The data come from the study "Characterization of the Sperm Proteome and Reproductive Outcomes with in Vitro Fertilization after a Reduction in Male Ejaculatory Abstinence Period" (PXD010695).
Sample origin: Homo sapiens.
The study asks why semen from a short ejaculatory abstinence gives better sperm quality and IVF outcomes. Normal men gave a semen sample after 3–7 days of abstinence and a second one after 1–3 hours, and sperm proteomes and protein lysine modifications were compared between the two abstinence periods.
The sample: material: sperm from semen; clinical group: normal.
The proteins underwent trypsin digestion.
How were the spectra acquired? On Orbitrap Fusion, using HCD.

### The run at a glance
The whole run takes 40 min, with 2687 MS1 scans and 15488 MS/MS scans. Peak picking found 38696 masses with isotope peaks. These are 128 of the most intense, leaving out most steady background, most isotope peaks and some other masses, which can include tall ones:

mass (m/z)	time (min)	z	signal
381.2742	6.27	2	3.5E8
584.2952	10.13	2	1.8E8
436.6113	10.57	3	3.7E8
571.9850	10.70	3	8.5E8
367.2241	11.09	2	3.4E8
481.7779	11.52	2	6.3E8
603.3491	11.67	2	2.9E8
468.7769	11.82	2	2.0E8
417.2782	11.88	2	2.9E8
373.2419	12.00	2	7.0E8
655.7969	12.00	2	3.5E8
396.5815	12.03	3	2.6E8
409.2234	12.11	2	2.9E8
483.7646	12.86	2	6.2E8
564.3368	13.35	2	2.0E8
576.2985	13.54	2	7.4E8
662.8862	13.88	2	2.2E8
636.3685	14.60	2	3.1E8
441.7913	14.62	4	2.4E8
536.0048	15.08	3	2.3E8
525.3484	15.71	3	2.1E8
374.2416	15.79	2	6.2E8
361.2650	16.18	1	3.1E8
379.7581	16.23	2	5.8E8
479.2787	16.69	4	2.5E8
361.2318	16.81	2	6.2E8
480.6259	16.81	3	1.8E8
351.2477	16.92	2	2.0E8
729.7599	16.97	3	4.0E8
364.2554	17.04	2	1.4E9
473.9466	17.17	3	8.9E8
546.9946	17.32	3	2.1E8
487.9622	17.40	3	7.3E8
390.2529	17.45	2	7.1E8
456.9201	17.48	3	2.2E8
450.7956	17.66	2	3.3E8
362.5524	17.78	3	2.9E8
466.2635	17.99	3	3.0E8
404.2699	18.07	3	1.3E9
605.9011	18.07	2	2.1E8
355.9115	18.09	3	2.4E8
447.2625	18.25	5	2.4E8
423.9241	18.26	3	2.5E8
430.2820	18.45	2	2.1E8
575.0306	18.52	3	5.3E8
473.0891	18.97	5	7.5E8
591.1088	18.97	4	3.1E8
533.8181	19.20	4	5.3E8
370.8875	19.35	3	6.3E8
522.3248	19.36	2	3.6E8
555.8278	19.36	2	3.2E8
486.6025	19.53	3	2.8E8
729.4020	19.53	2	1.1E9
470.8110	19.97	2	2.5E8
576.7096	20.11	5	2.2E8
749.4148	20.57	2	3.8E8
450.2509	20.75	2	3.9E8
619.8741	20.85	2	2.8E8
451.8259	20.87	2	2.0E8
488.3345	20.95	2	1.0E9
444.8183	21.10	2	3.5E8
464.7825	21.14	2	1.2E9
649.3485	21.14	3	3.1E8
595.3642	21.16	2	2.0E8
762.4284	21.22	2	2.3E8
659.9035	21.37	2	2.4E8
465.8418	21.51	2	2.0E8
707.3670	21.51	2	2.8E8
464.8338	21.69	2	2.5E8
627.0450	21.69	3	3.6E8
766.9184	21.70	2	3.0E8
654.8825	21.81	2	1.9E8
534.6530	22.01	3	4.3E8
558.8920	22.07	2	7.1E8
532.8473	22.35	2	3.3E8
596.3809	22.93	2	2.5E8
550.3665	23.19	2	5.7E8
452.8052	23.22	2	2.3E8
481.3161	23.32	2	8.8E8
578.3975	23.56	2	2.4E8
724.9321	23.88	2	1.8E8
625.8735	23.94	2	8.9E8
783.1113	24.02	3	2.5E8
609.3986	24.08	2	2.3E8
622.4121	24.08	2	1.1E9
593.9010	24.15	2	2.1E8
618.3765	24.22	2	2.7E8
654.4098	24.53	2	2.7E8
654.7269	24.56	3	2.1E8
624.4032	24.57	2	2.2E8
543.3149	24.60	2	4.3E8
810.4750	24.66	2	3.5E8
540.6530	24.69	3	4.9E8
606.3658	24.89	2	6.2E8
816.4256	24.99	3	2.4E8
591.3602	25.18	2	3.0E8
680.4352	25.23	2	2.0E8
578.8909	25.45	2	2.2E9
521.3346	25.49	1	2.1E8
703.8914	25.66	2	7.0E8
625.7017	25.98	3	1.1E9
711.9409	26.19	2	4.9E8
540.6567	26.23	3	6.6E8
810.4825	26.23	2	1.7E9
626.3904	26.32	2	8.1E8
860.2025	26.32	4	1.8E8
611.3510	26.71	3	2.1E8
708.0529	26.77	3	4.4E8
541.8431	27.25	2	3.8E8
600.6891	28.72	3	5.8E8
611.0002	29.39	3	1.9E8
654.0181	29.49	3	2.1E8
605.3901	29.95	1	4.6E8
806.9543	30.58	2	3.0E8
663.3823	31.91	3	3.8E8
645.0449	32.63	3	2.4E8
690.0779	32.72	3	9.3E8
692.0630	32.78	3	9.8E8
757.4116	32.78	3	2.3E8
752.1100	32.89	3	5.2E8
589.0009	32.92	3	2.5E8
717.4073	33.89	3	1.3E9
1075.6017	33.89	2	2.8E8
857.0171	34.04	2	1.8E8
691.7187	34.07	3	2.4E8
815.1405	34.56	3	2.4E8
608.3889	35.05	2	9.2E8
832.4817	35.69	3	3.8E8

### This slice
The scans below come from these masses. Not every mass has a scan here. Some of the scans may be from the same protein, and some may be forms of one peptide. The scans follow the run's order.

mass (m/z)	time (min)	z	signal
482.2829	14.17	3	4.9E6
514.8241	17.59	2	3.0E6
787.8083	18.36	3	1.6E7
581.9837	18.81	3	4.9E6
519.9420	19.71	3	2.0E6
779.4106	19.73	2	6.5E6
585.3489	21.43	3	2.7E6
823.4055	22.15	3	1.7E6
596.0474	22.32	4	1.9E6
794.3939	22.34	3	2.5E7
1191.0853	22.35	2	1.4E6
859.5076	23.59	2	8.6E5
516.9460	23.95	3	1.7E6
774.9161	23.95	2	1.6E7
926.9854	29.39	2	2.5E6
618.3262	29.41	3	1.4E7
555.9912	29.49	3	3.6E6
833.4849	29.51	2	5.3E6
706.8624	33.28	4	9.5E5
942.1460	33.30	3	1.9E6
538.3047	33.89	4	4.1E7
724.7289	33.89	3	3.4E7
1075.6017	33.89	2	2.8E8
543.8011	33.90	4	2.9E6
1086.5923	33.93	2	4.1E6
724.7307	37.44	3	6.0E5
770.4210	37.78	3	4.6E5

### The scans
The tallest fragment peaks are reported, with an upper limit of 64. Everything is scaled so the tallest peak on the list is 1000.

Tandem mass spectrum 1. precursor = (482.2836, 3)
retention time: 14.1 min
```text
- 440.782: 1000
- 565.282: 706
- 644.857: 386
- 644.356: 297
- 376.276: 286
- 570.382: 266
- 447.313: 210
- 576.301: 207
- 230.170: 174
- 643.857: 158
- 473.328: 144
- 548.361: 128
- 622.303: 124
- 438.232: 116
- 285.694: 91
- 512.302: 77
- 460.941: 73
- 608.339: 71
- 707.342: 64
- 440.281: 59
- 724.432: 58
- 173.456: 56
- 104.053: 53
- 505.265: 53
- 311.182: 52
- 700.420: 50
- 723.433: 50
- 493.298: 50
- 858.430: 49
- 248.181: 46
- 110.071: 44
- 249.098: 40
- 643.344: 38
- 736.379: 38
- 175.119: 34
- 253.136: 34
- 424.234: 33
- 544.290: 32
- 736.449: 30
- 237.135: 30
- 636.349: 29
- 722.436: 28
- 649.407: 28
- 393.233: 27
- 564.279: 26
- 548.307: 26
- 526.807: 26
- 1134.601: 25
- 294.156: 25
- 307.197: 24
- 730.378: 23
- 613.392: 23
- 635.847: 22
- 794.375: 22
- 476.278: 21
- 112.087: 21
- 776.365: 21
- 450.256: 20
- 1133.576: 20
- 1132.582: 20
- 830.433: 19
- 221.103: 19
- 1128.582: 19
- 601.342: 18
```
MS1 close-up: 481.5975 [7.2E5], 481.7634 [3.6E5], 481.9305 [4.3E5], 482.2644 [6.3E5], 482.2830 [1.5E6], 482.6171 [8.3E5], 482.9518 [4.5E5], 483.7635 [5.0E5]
Plausible peptides:
* (tmt)-YGDGPRPPK(tmt) [very strong, 99%]
Source protein: ATP-dependent RNA helicase A (DHX9, Q08211)
Annotated peaks: 112.087: immonium R-NH3, 230.170: intact tag, 285.694: y3^2+, 311.182: int GPR, 376.276: y1, 393.233: b1, 438.232: b6^2+, 440.782: y6^2+, 450.256: b2, 473.328: y2, 476.278: prec-H2O^3+, 526.807: y8^2+, 565.282: b3, 570.382: y3, 622.303: b4, 858.430: b6-NH3

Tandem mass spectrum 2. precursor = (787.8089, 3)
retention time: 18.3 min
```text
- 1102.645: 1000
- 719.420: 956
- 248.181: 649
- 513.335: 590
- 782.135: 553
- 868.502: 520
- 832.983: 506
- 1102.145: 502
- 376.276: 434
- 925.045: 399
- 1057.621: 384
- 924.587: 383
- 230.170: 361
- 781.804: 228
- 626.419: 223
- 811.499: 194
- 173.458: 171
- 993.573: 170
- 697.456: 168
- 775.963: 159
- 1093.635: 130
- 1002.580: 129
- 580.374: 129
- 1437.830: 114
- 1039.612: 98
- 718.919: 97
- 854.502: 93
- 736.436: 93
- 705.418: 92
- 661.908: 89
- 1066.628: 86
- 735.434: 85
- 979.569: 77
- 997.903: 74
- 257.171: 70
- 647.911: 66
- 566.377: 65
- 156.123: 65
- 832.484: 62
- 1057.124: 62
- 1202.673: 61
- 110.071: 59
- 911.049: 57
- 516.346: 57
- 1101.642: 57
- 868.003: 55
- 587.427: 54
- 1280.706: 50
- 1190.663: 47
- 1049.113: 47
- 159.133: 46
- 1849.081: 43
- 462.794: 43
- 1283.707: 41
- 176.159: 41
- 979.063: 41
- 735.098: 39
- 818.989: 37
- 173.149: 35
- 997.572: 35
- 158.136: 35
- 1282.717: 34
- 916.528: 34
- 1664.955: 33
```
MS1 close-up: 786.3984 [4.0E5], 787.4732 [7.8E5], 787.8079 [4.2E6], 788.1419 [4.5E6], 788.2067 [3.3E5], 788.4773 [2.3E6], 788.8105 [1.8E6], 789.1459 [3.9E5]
Plausible peptides: none found

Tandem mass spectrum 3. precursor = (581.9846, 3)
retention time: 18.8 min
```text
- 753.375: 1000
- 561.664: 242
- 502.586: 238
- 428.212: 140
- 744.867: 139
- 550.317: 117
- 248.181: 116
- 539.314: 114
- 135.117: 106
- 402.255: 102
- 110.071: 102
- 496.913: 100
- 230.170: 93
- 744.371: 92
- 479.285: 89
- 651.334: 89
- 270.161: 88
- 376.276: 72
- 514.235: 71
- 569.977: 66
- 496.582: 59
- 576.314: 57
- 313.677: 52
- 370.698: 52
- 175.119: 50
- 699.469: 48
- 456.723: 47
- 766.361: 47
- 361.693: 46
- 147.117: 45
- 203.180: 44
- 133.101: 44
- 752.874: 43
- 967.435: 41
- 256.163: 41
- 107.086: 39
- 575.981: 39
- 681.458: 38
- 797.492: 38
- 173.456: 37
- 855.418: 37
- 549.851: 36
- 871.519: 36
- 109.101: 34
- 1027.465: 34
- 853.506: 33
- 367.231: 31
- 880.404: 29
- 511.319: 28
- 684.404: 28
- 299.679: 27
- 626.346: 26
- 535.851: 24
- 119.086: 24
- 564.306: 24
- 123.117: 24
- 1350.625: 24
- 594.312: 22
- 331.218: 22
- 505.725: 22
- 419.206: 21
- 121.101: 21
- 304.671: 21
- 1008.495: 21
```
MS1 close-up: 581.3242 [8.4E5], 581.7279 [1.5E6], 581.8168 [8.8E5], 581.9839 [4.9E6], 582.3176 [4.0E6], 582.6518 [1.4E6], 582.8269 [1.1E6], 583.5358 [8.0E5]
Plausible peptides: not identified

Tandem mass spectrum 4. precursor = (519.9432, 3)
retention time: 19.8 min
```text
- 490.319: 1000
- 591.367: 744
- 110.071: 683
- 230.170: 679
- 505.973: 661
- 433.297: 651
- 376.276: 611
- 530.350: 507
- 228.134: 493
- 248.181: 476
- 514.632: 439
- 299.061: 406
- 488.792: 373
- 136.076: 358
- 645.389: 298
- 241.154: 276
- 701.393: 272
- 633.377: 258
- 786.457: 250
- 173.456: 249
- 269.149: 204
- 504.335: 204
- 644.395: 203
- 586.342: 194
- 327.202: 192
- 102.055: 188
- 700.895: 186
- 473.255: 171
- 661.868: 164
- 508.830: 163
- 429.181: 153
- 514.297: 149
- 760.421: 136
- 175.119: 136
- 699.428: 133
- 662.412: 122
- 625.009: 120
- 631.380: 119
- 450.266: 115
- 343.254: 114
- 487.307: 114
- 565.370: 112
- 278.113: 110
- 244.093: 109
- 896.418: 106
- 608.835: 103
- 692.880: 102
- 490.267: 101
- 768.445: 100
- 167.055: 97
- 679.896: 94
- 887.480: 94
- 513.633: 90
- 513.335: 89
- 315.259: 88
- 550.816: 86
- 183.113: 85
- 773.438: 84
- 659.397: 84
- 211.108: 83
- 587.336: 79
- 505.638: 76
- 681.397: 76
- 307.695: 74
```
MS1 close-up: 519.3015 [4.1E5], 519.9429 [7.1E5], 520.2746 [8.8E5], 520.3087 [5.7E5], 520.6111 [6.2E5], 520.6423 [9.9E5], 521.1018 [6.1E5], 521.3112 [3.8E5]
Plausible peptides:
* INVYYNEATGGK(tmt) [very strong, 99%]
Source protein: Tubulin beta-4B chain (TUBB4B, P68371)
Annotated peaks: 102.055: immonium E, 136.076: immonium Y, 211.108: b2-NH3, 228.134: b2, 230.170: intact tag, 327.202: b3, 376.276: y1, 433.297: y2, 490.267: b4, 490.319: y3, 591.367: y4, 644.395: y5-H2O, 773.438: y6-H2O, 887.480: y7-H2O, 896.418: b7

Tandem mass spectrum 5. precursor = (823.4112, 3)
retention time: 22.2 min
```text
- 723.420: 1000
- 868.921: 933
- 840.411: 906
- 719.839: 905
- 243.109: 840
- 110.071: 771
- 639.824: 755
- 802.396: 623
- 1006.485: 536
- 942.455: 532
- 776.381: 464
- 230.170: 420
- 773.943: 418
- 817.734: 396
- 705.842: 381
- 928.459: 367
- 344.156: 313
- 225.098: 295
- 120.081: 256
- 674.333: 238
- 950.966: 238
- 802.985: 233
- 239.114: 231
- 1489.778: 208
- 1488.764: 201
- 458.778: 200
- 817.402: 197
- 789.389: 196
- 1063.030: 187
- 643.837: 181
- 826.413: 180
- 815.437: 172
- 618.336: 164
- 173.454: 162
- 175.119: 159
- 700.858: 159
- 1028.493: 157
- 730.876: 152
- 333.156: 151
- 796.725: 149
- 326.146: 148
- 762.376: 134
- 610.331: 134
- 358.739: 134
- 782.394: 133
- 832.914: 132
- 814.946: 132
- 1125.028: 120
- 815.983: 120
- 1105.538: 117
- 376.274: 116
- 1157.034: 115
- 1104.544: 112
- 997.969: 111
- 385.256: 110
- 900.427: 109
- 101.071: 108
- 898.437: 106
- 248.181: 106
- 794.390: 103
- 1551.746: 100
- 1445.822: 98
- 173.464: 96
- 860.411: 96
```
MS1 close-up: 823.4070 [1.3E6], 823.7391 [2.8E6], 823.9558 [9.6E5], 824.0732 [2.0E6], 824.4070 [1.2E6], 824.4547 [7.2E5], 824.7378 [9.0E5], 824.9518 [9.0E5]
Plausible peptides:
* (tmt)-K(tmt)EAESC(cam)DC(cam)LQGFQLTHS [strong, 90%]
Source protein: Tubulin beta-4B chain (TUBB4B, P68371) (or a close relative)
Annotated peaks: 101.071: immonium Q, 110.071: immonium H, 120.081: immonium F, 225.098: y2-H2O, 230.170: intact tag, 239.114: int TH, 243.109: y2, 326.146: y3-H2O, 333.156: int QGF, 344.156: y3, 358.739: b2^2+, 385.256: b3-H2O^2+, 458.778: b4^2+, 639.824: b7^2+, 719.839: b8^2+, 776.381: b9^2+, 789.389: y7, 817.402: prec-H2O^3+, 817.734: prec-NH3^3+, 840.411: b10^2+, 860.411: b11-NH3^2+, 868.921: b11^2+, 900.427: y8-NH3, 942.455: b12^2+, 997.969: b13-NH3^2+, 1006.485: b13^2+, 1063.030: b14^2+, 1104.544: b15-H2O^2+, 1551.746: b9

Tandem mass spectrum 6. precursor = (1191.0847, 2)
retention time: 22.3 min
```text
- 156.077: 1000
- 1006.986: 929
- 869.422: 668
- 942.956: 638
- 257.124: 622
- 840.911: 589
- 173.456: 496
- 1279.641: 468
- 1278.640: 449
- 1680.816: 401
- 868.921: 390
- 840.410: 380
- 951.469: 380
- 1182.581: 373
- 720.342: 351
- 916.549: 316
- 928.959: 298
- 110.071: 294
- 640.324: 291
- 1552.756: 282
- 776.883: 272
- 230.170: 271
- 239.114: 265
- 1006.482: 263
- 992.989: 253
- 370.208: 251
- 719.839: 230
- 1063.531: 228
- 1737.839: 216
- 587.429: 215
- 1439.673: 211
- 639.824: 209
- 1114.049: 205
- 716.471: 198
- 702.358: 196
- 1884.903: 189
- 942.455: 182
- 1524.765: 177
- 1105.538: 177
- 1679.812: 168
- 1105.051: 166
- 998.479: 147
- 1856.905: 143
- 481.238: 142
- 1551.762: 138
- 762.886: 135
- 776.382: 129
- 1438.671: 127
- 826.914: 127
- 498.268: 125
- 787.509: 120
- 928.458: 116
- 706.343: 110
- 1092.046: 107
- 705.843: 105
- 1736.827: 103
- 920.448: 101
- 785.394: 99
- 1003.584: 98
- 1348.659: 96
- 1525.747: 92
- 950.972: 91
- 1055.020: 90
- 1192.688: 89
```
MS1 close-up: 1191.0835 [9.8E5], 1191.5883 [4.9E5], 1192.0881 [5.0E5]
Against scan 5, this peptide measures about 87.06 Da lighter. Recurring here: that scan's b8^2+, b9, b9^2+, b10^2+, b11^2+, b12^2+ and b13^2+.
Plausible peptides:
* (tmt)-K(tmt)EAESC(cam)DC(cam)LQGFQLTH [very strong, 99%]
Source protein: Tubulin beta-4B chain (TUBB4B, P68371) (or a close relative)
Annotated peaks: 110.071: immonium H, 156.077: y1, 230.170: intact tag, 239.114: y2-H2O, 257.124: y2, 370.208: y3, 481.238: y4-NH3, 498.268: y4, 587.429: b1, 702.358: y6, 716.471: b2, 719.839: b8^2+, 720.342: b8^2+ iso1, 776.382: b9^2+, 787.509: b3, 840.410: b10^2+, 840.911: b10^2+ iso1, 868.921: b11^2+, 869.422: b11^2+ iso1, 916.549: b4, 942.455: b12^2+, 1003.584: b5, 1006.482: b13^2+, 1182.581: prec-NH3^2+, 1278.640: b7, 1279.641: b7 iso1, 1438.671: b8, 1439.673: b8 iso1, 1551.762: b9, 1679.812: b10, 1736.827: b11

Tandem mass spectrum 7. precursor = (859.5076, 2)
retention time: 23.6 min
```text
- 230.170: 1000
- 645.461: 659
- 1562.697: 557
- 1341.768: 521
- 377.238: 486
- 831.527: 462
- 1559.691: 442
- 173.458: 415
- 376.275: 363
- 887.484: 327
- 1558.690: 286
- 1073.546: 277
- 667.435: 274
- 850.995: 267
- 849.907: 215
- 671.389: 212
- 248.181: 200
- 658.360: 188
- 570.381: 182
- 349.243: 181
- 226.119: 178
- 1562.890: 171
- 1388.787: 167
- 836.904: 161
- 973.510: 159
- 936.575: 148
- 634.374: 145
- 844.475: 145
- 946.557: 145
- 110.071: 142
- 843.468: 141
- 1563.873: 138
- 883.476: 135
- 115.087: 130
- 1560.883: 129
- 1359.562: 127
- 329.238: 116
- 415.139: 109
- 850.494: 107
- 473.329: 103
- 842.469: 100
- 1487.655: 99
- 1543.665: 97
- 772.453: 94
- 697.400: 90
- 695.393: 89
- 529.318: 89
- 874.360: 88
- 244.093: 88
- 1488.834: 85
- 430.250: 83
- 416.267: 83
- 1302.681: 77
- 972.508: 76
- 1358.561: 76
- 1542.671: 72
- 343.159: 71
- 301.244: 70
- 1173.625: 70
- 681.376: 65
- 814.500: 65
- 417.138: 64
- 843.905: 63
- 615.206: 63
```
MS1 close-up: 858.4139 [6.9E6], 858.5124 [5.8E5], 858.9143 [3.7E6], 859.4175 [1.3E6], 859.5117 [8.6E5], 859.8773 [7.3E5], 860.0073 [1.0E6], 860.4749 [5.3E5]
Plausible peptides:
* (tmt)-FPGQLN(deam)ADLRK(tmt) [very strong, 98%]
Source protein: Tubulin beta-4B chain (TUBB4B, P68371) (or a close relative)
Annotated peaks: 230.170: intact tag, 349.243: a1, 376.275: y1, 377.238: b1, 416.267: y5^2+, 645.461: y3, 671.389: y10^2+, 772.453: b5, 814.500: y5-NH3, 831.527: y5, 850.494: prec-H2O^2+, 850.995: prec-NH3^2+, 887.484: b6, 946.557: y6, 1073.546: b8, 1341.768: y10

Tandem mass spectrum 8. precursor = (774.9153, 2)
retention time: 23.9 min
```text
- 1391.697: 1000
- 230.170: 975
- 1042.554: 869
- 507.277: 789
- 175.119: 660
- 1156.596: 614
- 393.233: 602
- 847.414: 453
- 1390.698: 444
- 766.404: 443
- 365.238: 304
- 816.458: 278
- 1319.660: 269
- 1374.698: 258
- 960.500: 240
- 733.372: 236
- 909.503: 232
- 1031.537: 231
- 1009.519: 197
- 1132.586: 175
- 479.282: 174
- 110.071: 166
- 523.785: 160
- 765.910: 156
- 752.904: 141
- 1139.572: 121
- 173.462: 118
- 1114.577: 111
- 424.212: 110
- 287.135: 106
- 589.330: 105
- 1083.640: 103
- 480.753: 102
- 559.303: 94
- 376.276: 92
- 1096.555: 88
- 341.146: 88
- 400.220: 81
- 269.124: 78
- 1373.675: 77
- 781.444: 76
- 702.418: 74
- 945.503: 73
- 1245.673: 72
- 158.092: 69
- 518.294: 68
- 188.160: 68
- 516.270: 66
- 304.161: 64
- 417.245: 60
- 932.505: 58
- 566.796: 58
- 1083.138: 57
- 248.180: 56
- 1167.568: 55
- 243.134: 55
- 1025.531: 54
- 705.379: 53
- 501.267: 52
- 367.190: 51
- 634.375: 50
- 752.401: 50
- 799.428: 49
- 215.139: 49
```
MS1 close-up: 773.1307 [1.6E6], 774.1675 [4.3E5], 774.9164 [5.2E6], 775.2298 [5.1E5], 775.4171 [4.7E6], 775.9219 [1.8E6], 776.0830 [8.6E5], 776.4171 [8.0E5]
Plausible peptides:
* (tmt)-YNPENLATLER [very strong, 99%]
Source protein: Eukaryotic translation initiation factor 3 subunit K (EIF3K, Q9UBQ5)
Annotated peaks: 158.092: y1-NH3, 175.119: y1, 215.139: int TL, 230.170: intact tag, 243.134: int LE, 287.135: y2-NH3, 304.161: y2, 341.146: int NPE, 365.238: a1, 393.233: b1, 400.220: y3-NH3, 417.245: y3, 479.282: a2, 501.267: y4-NH3, 507.277: b2, 518.294: y4, 589.330: y5, 702.418: y6, 705.379: a4, 733.372: b4, 765.910: prec-H2O^2+, 766.404: prec-NH3^2+, 799.428: y7-NH3, 816.458: y7, 847.414: b5, 932.505: a6, 945.503: y8, 960.500: b6, 1025.531: y9-NH3, 1031.537: b7, 1042.554: y9, 1114.577: b8-H2O, 1132.586: b8, 1139.572: y10-NH3, 1156.596: y10, 1245.673: b9

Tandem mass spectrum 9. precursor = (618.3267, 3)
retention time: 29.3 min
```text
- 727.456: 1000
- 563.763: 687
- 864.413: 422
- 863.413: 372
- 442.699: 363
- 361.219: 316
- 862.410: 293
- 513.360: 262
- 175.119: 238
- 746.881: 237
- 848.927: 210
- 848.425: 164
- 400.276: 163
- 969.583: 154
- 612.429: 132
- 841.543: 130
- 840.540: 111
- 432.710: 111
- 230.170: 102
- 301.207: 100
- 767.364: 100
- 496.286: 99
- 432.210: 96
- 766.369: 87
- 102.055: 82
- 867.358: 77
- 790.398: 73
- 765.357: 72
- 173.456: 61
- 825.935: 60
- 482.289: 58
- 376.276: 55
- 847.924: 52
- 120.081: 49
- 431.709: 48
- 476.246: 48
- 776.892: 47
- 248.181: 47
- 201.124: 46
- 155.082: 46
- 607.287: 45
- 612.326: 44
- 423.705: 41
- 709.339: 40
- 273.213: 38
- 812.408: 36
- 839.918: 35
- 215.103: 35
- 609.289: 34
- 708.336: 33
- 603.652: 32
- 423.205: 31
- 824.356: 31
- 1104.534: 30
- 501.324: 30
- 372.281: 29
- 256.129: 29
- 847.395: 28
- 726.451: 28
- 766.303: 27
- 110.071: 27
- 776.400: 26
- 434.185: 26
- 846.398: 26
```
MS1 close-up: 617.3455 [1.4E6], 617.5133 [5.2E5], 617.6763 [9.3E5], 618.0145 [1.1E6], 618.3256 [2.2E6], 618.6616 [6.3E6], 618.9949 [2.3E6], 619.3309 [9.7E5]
Plausible peptides:
* (tmt)-AVLVDLEPGTMDSVR and a sodium ion in place of a proton (+21.982 Da), position not fixed by the fragments [strong, 90%]
Source protein: Tubulin beta-4B chain (TUBB4B, P68371) (or a close relative)
Annotated peaks: 155.082: int PG, 175.119: y1, 215.103: int VD, 230.170: intact tag, 256.129: int PGT, 273.213: a1, 301.207: b1, 361.219: y3, 372.281: a2, 400.276: b2, 431.709: y8^2+, 476.246: y4, 513.360: b3, 563.763: y10^2+, 607.287: y5, 612.326: prec-H2O^3+, 612.429: b4, 708.336: y6, 727.456: b5, 765.357: y7, 776.892: y14^2+, 840.540: b6, 862.410: y8

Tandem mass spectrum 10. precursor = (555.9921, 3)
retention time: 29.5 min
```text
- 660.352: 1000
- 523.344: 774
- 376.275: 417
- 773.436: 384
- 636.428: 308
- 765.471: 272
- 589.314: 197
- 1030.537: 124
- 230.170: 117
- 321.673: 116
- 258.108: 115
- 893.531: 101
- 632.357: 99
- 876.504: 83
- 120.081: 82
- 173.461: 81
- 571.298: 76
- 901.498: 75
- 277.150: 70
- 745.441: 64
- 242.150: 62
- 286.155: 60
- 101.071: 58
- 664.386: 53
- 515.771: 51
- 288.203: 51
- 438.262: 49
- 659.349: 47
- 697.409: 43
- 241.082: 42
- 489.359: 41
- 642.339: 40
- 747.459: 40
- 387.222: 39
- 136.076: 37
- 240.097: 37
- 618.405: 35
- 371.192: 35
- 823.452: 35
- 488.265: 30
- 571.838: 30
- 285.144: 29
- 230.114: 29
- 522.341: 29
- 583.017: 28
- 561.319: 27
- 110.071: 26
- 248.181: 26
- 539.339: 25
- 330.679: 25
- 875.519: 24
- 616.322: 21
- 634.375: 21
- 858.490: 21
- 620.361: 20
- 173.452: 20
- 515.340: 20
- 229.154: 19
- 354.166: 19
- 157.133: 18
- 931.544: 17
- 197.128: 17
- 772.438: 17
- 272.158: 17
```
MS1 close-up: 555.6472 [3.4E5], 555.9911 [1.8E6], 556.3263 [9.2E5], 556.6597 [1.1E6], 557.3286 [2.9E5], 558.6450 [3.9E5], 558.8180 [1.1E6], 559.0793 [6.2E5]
Plausible peptides:
* (tmt)-GNSTAIQELFK(tmt) [very strong, 99%]
Source protein: Tubulin beta-4B chain (TUBB4B, P68371) (or a close relative)
Annotated peaks: 101.071: immonium Q, 120.081: immonium F, 230.114: int QE-CO, 230.170: intact tag, 240.097: int QE-H2O, 242.150: int IQ, 258.108: int QE, 371.192: int IQE, 376.275: y1, 438.262: y5-H2O^2+, 488.265: b3, 523.344: y2, 561.319: a4, 571.298: b4-H2O, 589.314: b4, 632.357: a5, 636.428: y3, 642.339: b5-H2O, 660.352: b5, 745.441: a6, 747.459: y4-H2O, 765.471: y4, 773.436: b6, 875.519: y5-H2O, 876.504: y5-NH3, 893.531: y5, 901.498: b7, 1030.537: b8

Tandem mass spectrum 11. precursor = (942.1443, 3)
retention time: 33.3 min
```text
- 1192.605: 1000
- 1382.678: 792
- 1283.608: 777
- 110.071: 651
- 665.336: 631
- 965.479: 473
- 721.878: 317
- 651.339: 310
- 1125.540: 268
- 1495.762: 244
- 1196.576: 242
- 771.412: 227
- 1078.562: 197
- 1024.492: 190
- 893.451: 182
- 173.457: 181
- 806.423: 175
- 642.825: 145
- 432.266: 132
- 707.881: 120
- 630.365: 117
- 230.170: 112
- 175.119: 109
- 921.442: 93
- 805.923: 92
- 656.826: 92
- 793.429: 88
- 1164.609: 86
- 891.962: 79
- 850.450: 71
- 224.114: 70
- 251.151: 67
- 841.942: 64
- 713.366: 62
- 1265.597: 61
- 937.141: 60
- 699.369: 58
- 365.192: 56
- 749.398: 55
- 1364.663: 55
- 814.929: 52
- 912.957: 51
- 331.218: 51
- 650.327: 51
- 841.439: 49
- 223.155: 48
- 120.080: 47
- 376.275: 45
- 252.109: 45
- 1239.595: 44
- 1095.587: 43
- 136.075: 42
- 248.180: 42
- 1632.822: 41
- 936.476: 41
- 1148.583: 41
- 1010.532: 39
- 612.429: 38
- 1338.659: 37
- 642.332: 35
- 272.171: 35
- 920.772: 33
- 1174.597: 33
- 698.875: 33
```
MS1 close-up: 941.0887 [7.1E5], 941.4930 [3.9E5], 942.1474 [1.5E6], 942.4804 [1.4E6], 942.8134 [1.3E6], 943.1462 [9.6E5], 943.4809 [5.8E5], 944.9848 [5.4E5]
Plausible peptides:
* (tmt)-TTPTYGDLNHLVSATMSGVTTC(cam)LR [very strong, 99%]
Source protein: Tubulin beta-4B chain (TUBB4B, P68371) (or a close relative)
Annotated peaks: 110.071: immonium H, 136.075: immonium Y, 175.119: y1, 223.155: int HL-CO, 224.114: int NH-CO, 230.170: intact tag, 251.151: int HL, 252.109: int NH, 331.218: b1, 365.192: int LNH, 432.266: b2, 630.365: b4, 650.327: y5, 656.826: b10-NH3^2+, 665.336: b10^2+, 713.366: b11-NH3^2+, 721.878: b11^2+, 749.398: y6, 771.412: b12^2+, 793.429: b5, 805.923: b13-H2O^2+, 806.423: y7, 814.929: b13^2+, 841.439: b14-H2O^2+, 841.942: b14-NH3^2+, 850.450: b6, 891.962: b15-H2O^2+, 893.451: y8, 936.476: prec-NH3^3+, 965.479: b7, 1024.492: y9, 1078.562: b8, 1125.540: y10, 1164.609: a9, 1174.597: b9-H2O, 1192.605: b9, 1196.576: y11, 1265.597: y12-H2O, 1283.608: y12, 1364.663: y13-H2O, 1382.678: y13, 1495.762: y14, 1632.822: y15

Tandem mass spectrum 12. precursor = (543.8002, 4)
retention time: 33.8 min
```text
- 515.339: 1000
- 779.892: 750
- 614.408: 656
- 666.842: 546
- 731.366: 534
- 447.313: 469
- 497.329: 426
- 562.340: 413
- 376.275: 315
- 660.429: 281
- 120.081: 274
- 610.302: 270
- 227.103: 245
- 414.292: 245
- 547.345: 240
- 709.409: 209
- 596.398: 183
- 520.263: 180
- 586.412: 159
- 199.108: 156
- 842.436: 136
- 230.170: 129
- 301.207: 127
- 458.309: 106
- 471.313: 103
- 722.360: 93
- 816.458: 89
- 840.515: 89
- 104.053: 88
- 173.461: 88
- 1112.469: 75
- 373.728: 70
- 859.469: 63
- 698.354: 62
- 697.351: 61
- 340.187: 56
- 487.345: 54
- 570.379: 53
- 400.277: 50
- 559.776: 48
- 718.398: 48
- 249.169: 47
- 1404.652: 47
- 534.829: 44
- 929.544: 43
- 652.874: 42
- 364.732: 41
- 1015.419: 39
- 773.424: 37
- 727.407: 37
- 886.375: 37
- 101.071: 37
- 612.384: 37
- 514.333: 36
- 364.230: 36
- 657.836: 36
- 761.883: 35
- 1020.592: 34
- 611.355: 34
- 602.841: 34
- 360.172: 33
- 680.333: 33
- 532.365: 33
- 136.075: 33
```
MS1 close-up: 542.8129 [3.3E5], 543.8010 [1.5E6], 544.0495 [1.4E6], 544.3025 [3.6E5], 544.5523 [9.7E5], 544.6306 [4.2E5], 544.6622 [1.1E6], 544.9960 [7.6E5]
Plausible peptides: not identified

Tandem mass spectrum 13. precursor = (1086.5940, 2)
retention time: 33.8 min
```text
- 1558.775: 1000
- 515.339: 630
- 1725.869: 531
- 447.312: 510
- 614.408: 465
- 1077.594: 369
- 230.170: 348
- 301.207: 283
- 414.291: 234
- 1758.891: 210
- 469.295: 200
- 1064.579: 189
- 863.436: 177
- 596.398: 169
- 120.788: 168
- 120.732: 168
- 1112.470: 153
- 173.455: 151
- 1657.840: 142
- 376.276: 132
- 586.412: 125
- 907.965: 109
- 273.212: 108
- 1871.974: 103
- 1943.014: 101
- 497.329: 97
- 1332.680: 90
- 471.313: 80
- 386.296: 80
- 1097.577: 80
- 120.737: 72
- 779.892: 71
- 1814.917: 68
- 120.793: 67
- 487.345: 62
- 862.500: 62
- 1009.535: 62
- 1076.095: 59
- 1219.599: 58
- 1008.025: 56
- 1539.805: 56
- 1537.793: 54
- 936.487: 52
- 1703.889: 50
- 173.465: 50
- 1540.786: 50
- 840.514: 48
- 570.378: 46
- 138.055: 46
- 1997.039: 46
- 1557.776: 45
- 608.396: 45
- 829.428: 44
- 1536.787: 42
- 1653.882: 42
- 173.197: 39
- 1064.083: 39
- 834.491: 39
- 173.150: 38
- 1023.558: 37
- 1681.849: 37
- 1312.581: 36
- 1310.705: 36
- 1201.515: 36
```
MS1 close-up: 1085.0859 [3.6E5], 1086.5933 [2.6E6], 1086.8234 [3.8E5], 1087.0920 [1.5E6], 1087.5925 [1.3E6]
Plausible peptides:
* (tmt)-ALTVPELTQQMFDAK(tmt) plus a sodium ion in place of a proton (+21.982 Da), site not determined [strong, 90%]
Source protein: Tubulin beta-4B chain (TUBB4B, P68371) (or a close relative)
Annotated peaks: 230.170: intact tag, 273.212: a1, 301.207: b1, 376.276: y1, 386.296: a2, 414.291: b2, 447.312: y2, 487.345: a3, 497.329: b3-H2O, 515.339: b3, 586.412: a4, 596.398: b4-H2O, 614.408: b4, 779.892: y11^2+, 829.428: y12^2+, 936.487: y14^2+, 1077.594: prec-H2O^2+, 1219.599: y8, 1332.680: y9, 1558.775: y11, 1657.840: y12, 1725.869: b13, 1758.891: y13, 1871.974: y14

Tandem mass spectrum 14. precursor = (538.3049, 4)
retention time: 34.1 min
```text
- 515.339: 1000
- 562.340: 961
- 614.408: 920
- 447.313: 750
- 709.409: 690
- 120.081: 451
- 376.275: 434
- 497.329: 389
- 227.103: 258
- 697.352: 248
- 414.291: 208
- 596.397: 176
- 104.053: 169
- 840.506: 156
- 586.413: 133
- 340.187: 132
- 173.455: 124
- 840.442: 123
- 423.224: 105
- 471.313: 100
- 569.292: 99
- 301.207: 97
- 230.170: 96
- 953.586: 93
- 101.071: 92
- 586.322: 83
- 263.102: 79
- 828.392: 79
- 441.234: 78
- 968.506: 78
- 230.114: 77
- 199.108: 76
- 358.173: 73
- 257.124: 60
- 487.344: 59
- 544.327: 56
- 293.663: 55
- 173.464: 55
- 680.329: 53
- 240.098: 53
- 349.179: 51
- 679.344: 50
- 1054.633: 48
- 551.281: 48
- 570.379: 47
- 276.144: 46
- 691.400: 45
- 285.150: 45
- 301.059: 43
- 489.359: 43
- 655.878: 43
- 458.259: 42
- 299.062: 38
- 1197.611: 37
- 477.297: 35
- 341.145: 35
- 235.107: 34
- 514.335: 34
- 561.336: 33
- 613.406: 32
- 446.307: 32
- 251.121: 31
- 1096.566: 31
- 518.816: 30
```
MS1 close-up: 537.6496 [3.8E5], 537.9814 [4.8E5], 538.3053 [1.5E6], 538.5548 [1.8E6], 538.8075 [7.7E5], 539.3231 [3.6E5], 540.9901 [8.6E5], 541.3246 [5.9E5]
Compared with scan 13, the neutral mass is about 21.98 Da lighter. The peaks in common include scan 13's b1, b2, b3, b4, y1 and y2. Moved by the same mass: scan 13's y8 to 1197.611.
Plausible peptides:
* (tmt)-ALTVPELTQQMFDAK(tmt) [very strong, 99%]
Source protein: Tubulin beta-4B chain (TUBB4B, P68371) (or a close relative)
Annotated peaks: 101.071: immonium Q, 104.053: immonium M, 120.081: immonium F, 199.108: int PE-CO, 227.103: int PE, 230.114: int TQ, 230.170: intact tag, 235.107: int FD-CO, 257.124: int QQ, 263.102: int FD, 301.207: b1, 340.187: int PEL, 358.173: int TQQ, 376.275: y1, 414.291: b2, 441.234: int PELT, 447.313: y2, 487.344: a3, 497.329: b3-H2O, 515.339: b3, 544.327: y3-H2O, 562.340: y3, 569.292: int PELTQ, 586.413: a4, 596.397: b4-H2O, 614.408: b4, 691.400: y4-H2O, 697.352: int PELTQQ, 709.409: y4, 840.442: y5, 840.506: b6, 953.586: b7, 968.506: y6, 1054.633: b8, 1096.566: y7, 1197.611: y8

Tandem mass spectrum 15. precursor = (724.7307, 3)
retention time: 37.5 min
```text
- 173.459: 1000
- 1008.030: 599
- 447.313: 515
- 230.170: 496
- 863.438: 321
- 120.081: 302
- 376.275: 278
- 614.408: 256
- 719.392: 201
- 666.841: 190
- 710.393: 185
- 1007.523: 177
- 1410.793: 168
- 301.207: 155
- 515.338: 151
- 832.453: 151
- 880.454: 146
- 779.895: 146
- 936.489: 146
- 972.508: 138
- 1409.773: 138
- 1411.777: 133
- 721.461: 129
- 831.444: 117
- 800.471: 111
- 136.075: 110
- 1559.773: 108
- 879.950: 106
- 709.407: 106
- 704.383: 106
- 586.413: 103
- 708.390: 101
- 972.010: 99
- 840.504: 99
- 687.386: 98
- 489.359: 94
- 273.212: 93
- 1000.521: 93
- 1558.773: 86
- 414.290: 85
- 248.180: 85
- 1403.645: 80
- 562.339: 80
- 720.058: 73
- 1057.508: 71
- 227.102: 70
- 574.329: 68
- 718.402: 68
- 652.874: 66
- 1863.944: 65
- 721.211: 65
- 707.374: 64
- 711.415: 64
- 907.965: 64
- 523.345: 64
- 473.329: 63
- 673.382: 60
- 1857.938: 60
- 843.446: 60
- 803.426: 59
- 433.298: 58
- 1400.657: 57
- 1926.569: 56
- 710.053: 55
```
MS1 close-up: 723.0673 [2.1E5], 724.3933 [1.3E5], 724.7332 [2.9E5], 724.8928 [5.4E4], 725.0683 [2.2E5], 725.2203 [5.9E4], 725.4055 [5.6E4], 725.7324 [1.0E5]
Plausible peptides: unassigned

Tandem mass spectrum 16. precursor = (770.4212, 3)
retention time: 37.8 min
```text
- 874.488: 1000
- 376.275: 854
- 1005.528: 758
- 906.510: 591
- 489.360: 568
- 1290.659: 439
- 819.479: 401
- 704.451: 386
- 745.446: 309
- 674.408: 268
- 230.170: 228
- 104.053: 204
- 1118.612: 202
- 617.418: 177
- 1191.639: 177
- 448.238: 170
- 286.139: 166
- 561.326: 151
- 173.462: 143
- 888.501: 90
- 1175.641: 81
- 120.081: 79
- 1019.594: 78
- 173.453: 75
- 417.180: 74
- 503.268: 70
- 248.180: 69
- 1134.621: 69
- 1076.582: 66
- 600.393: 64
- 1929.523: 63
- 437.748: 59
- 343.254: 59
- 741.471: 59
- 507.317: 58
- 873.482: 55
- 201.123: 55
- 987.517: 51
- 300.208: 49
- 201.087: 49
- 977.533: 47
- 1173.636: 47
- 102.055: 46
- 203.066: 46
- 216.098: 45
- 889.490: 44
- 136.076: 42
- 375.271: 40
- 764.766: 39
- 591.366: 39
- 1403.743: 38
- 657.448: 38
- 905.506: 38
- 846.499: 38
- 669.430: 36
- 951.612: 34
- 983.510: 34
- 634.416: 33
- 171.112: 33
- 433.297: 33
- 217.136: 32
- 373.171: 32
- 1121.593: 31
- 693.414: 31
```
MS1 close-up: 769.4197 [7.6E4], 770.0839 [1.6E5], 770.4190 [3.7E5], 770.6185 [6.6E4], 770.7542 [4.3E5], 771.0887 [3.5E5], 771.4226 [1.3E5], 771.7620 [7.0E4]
Plausible peptides:
* (tmt)-W(diox)LLAEMLGDLSDSQLK(tmt) [strong, 90%]
Source protein: Eukaryotic translation initiation factor 3 subunit K (EIF3K, Q9UBQ5)
Annotated peaks: 102.055: immonium E, 104.053: immonium M, 171.112: int LG, 201.087: int AE, 201.123: int LS, 203.066: int SD, 216.098: int SQ, 230.170: intact tag, 286.139: int LGD, 373.171: int GDLS, 376.275: y1, 417.180: int MLGD, 448.238: b1, 489.360: y2, 561.326: b2, 600.393: y3-NH3, 617.418: y3, 674.408: b3, 704.451: y4, 745.446: b4, 819.479: y5, 846.499: a5, 874.488: b5, 888.501: y6-H2O, 889.490: y6-NH3, 906.510: y6, 977.533: a6, 987.517: b6-H2O, 1005.528: b6, 1019.594: y7, 1118.612: b7, 1134.621: y8, 1173.636: y9-H2O, 1175.641: b8, 1191.639: y9, 1290.659: b9, 1403.743: b10

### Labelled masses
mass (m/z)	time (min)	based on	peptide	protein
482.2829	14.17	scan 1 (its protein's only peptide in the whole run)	(tmt)-YGDGPRPPK(tmt)	DHX9 (rests on one peptide)
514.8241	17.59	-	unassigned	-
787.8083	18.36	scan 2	unassigned	-
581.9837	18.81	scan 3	unassigned	-
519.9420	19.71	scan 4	INVYYNEATGGK(tmt)	TUBB4B
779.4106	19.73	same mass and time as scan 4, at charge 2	INVYYNEATGGK(tmt)	TUBB4B
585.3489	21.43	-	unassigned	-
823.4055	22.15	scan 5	(tmt)-K(tmt)EAESC(cam)DC(cam)LQGFQLTHS	TUBB4B (or a close relative)
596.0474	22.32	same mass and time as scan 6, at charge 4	(tmt)-K(tmt)EAESC(cam)DC(cam)LQGFQLTH	TUBB4B (or a close relative)
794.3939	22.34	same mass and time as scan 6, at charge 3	(tmt)-K(tmt)EAESC(cam)DC(cam)LQGFQLTH	TUBB4B (or a close relative)
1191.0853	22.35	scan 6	(tmt)-K(tmt)EAESC(cam)DC(cam)LQGFQLTH	TUBB4B (or a close relative)
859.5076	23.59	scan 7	(tmt)-FPGQLN(deam)ADLRK(tmt)	TUBB4B (or a close relative)
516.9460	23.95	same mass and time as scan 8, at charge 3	(tmt)-YNPENLATLER	EIF3K
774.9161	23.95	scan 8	(tmt)-YNPENLATLER	EIF3K
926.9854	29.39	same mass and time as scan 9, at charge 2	(tmt)-AVLVDLEPGTMDSVR, carrying a sodium ion in place of a proton (+21.982 Da) at an undetermined site	TUBB4B (or a close relative)
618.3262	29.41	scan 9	(tmt)-AVLVDLEPGTMDSVR plus a sodium ion in place of a proton (+21.982 Da), site not determined	TUBB4B (or a close relative)
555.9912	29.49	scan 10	(tmt)-GNSTAIQELFK(tmt)	TUBB4B (or a close relative)
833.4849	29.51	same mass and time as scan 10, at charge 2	(tmt)-GNSTAIQELFK(tmt)	TUBB4B (or a close relative)
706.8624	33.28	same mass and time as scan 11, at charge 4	(tmt)-TTPTYGDLNHLVSATMSGVTTC(cam)LR	TUBB4B (or a close relative)
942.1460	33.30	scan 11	(tmt)-TTPTYGDLNHLVSATMSGVTTC(cam)LR	TUBB4B (or a close relative)
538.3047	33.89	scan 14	(tmt)-ALTVPELTQQMFDAK(tmt)	TUBB4B (or a close relative)
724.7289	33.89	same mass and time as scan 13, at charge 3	(tmt)-ALTVPELTQQMFDAK(tmt) + a sodium ion in place of a proton (+21.982 Da) (site open)	TUBB4B (or a close relative)
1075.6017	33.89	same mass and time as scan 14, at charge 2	(tmt)-ALTVPELTQQMFDAK(tmt)	TUBB4B (or a close relative)
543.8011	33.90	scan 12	unassigned	-
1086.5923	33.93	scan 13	(tmt)-ALTVPELTQQMFDAK(tmt) and a sodium ion in place of a proton (+21.982 Da), position not fixed by the fragments	TUBB4B (or a close relative)
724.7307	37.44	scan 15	unassigned	-
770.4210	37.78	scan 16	(tmt)-W(diox)LLAEMLGDLSDSQLK(tmt)	EIF3K

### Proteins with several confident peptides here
- Scans 4, 5, 6, 7, 9, 10, 11, 13 and 14: 8 peptides of Tubulin beta-4B chain (TUBB4B, P68371). These scans cover residues 47-58, 63-77, 122-138, 218-252, 283-297 and 369-379 of its 445 residues. 7 of the peptides could also come from a close relative.
- Scans 8 and 16: 2 peptides of Eukaryotic translation initiation factor 3 subunit K (EIF3K, Q9UBQ5). These scans cover residues 21-31 and 156-171 of its 218 residues.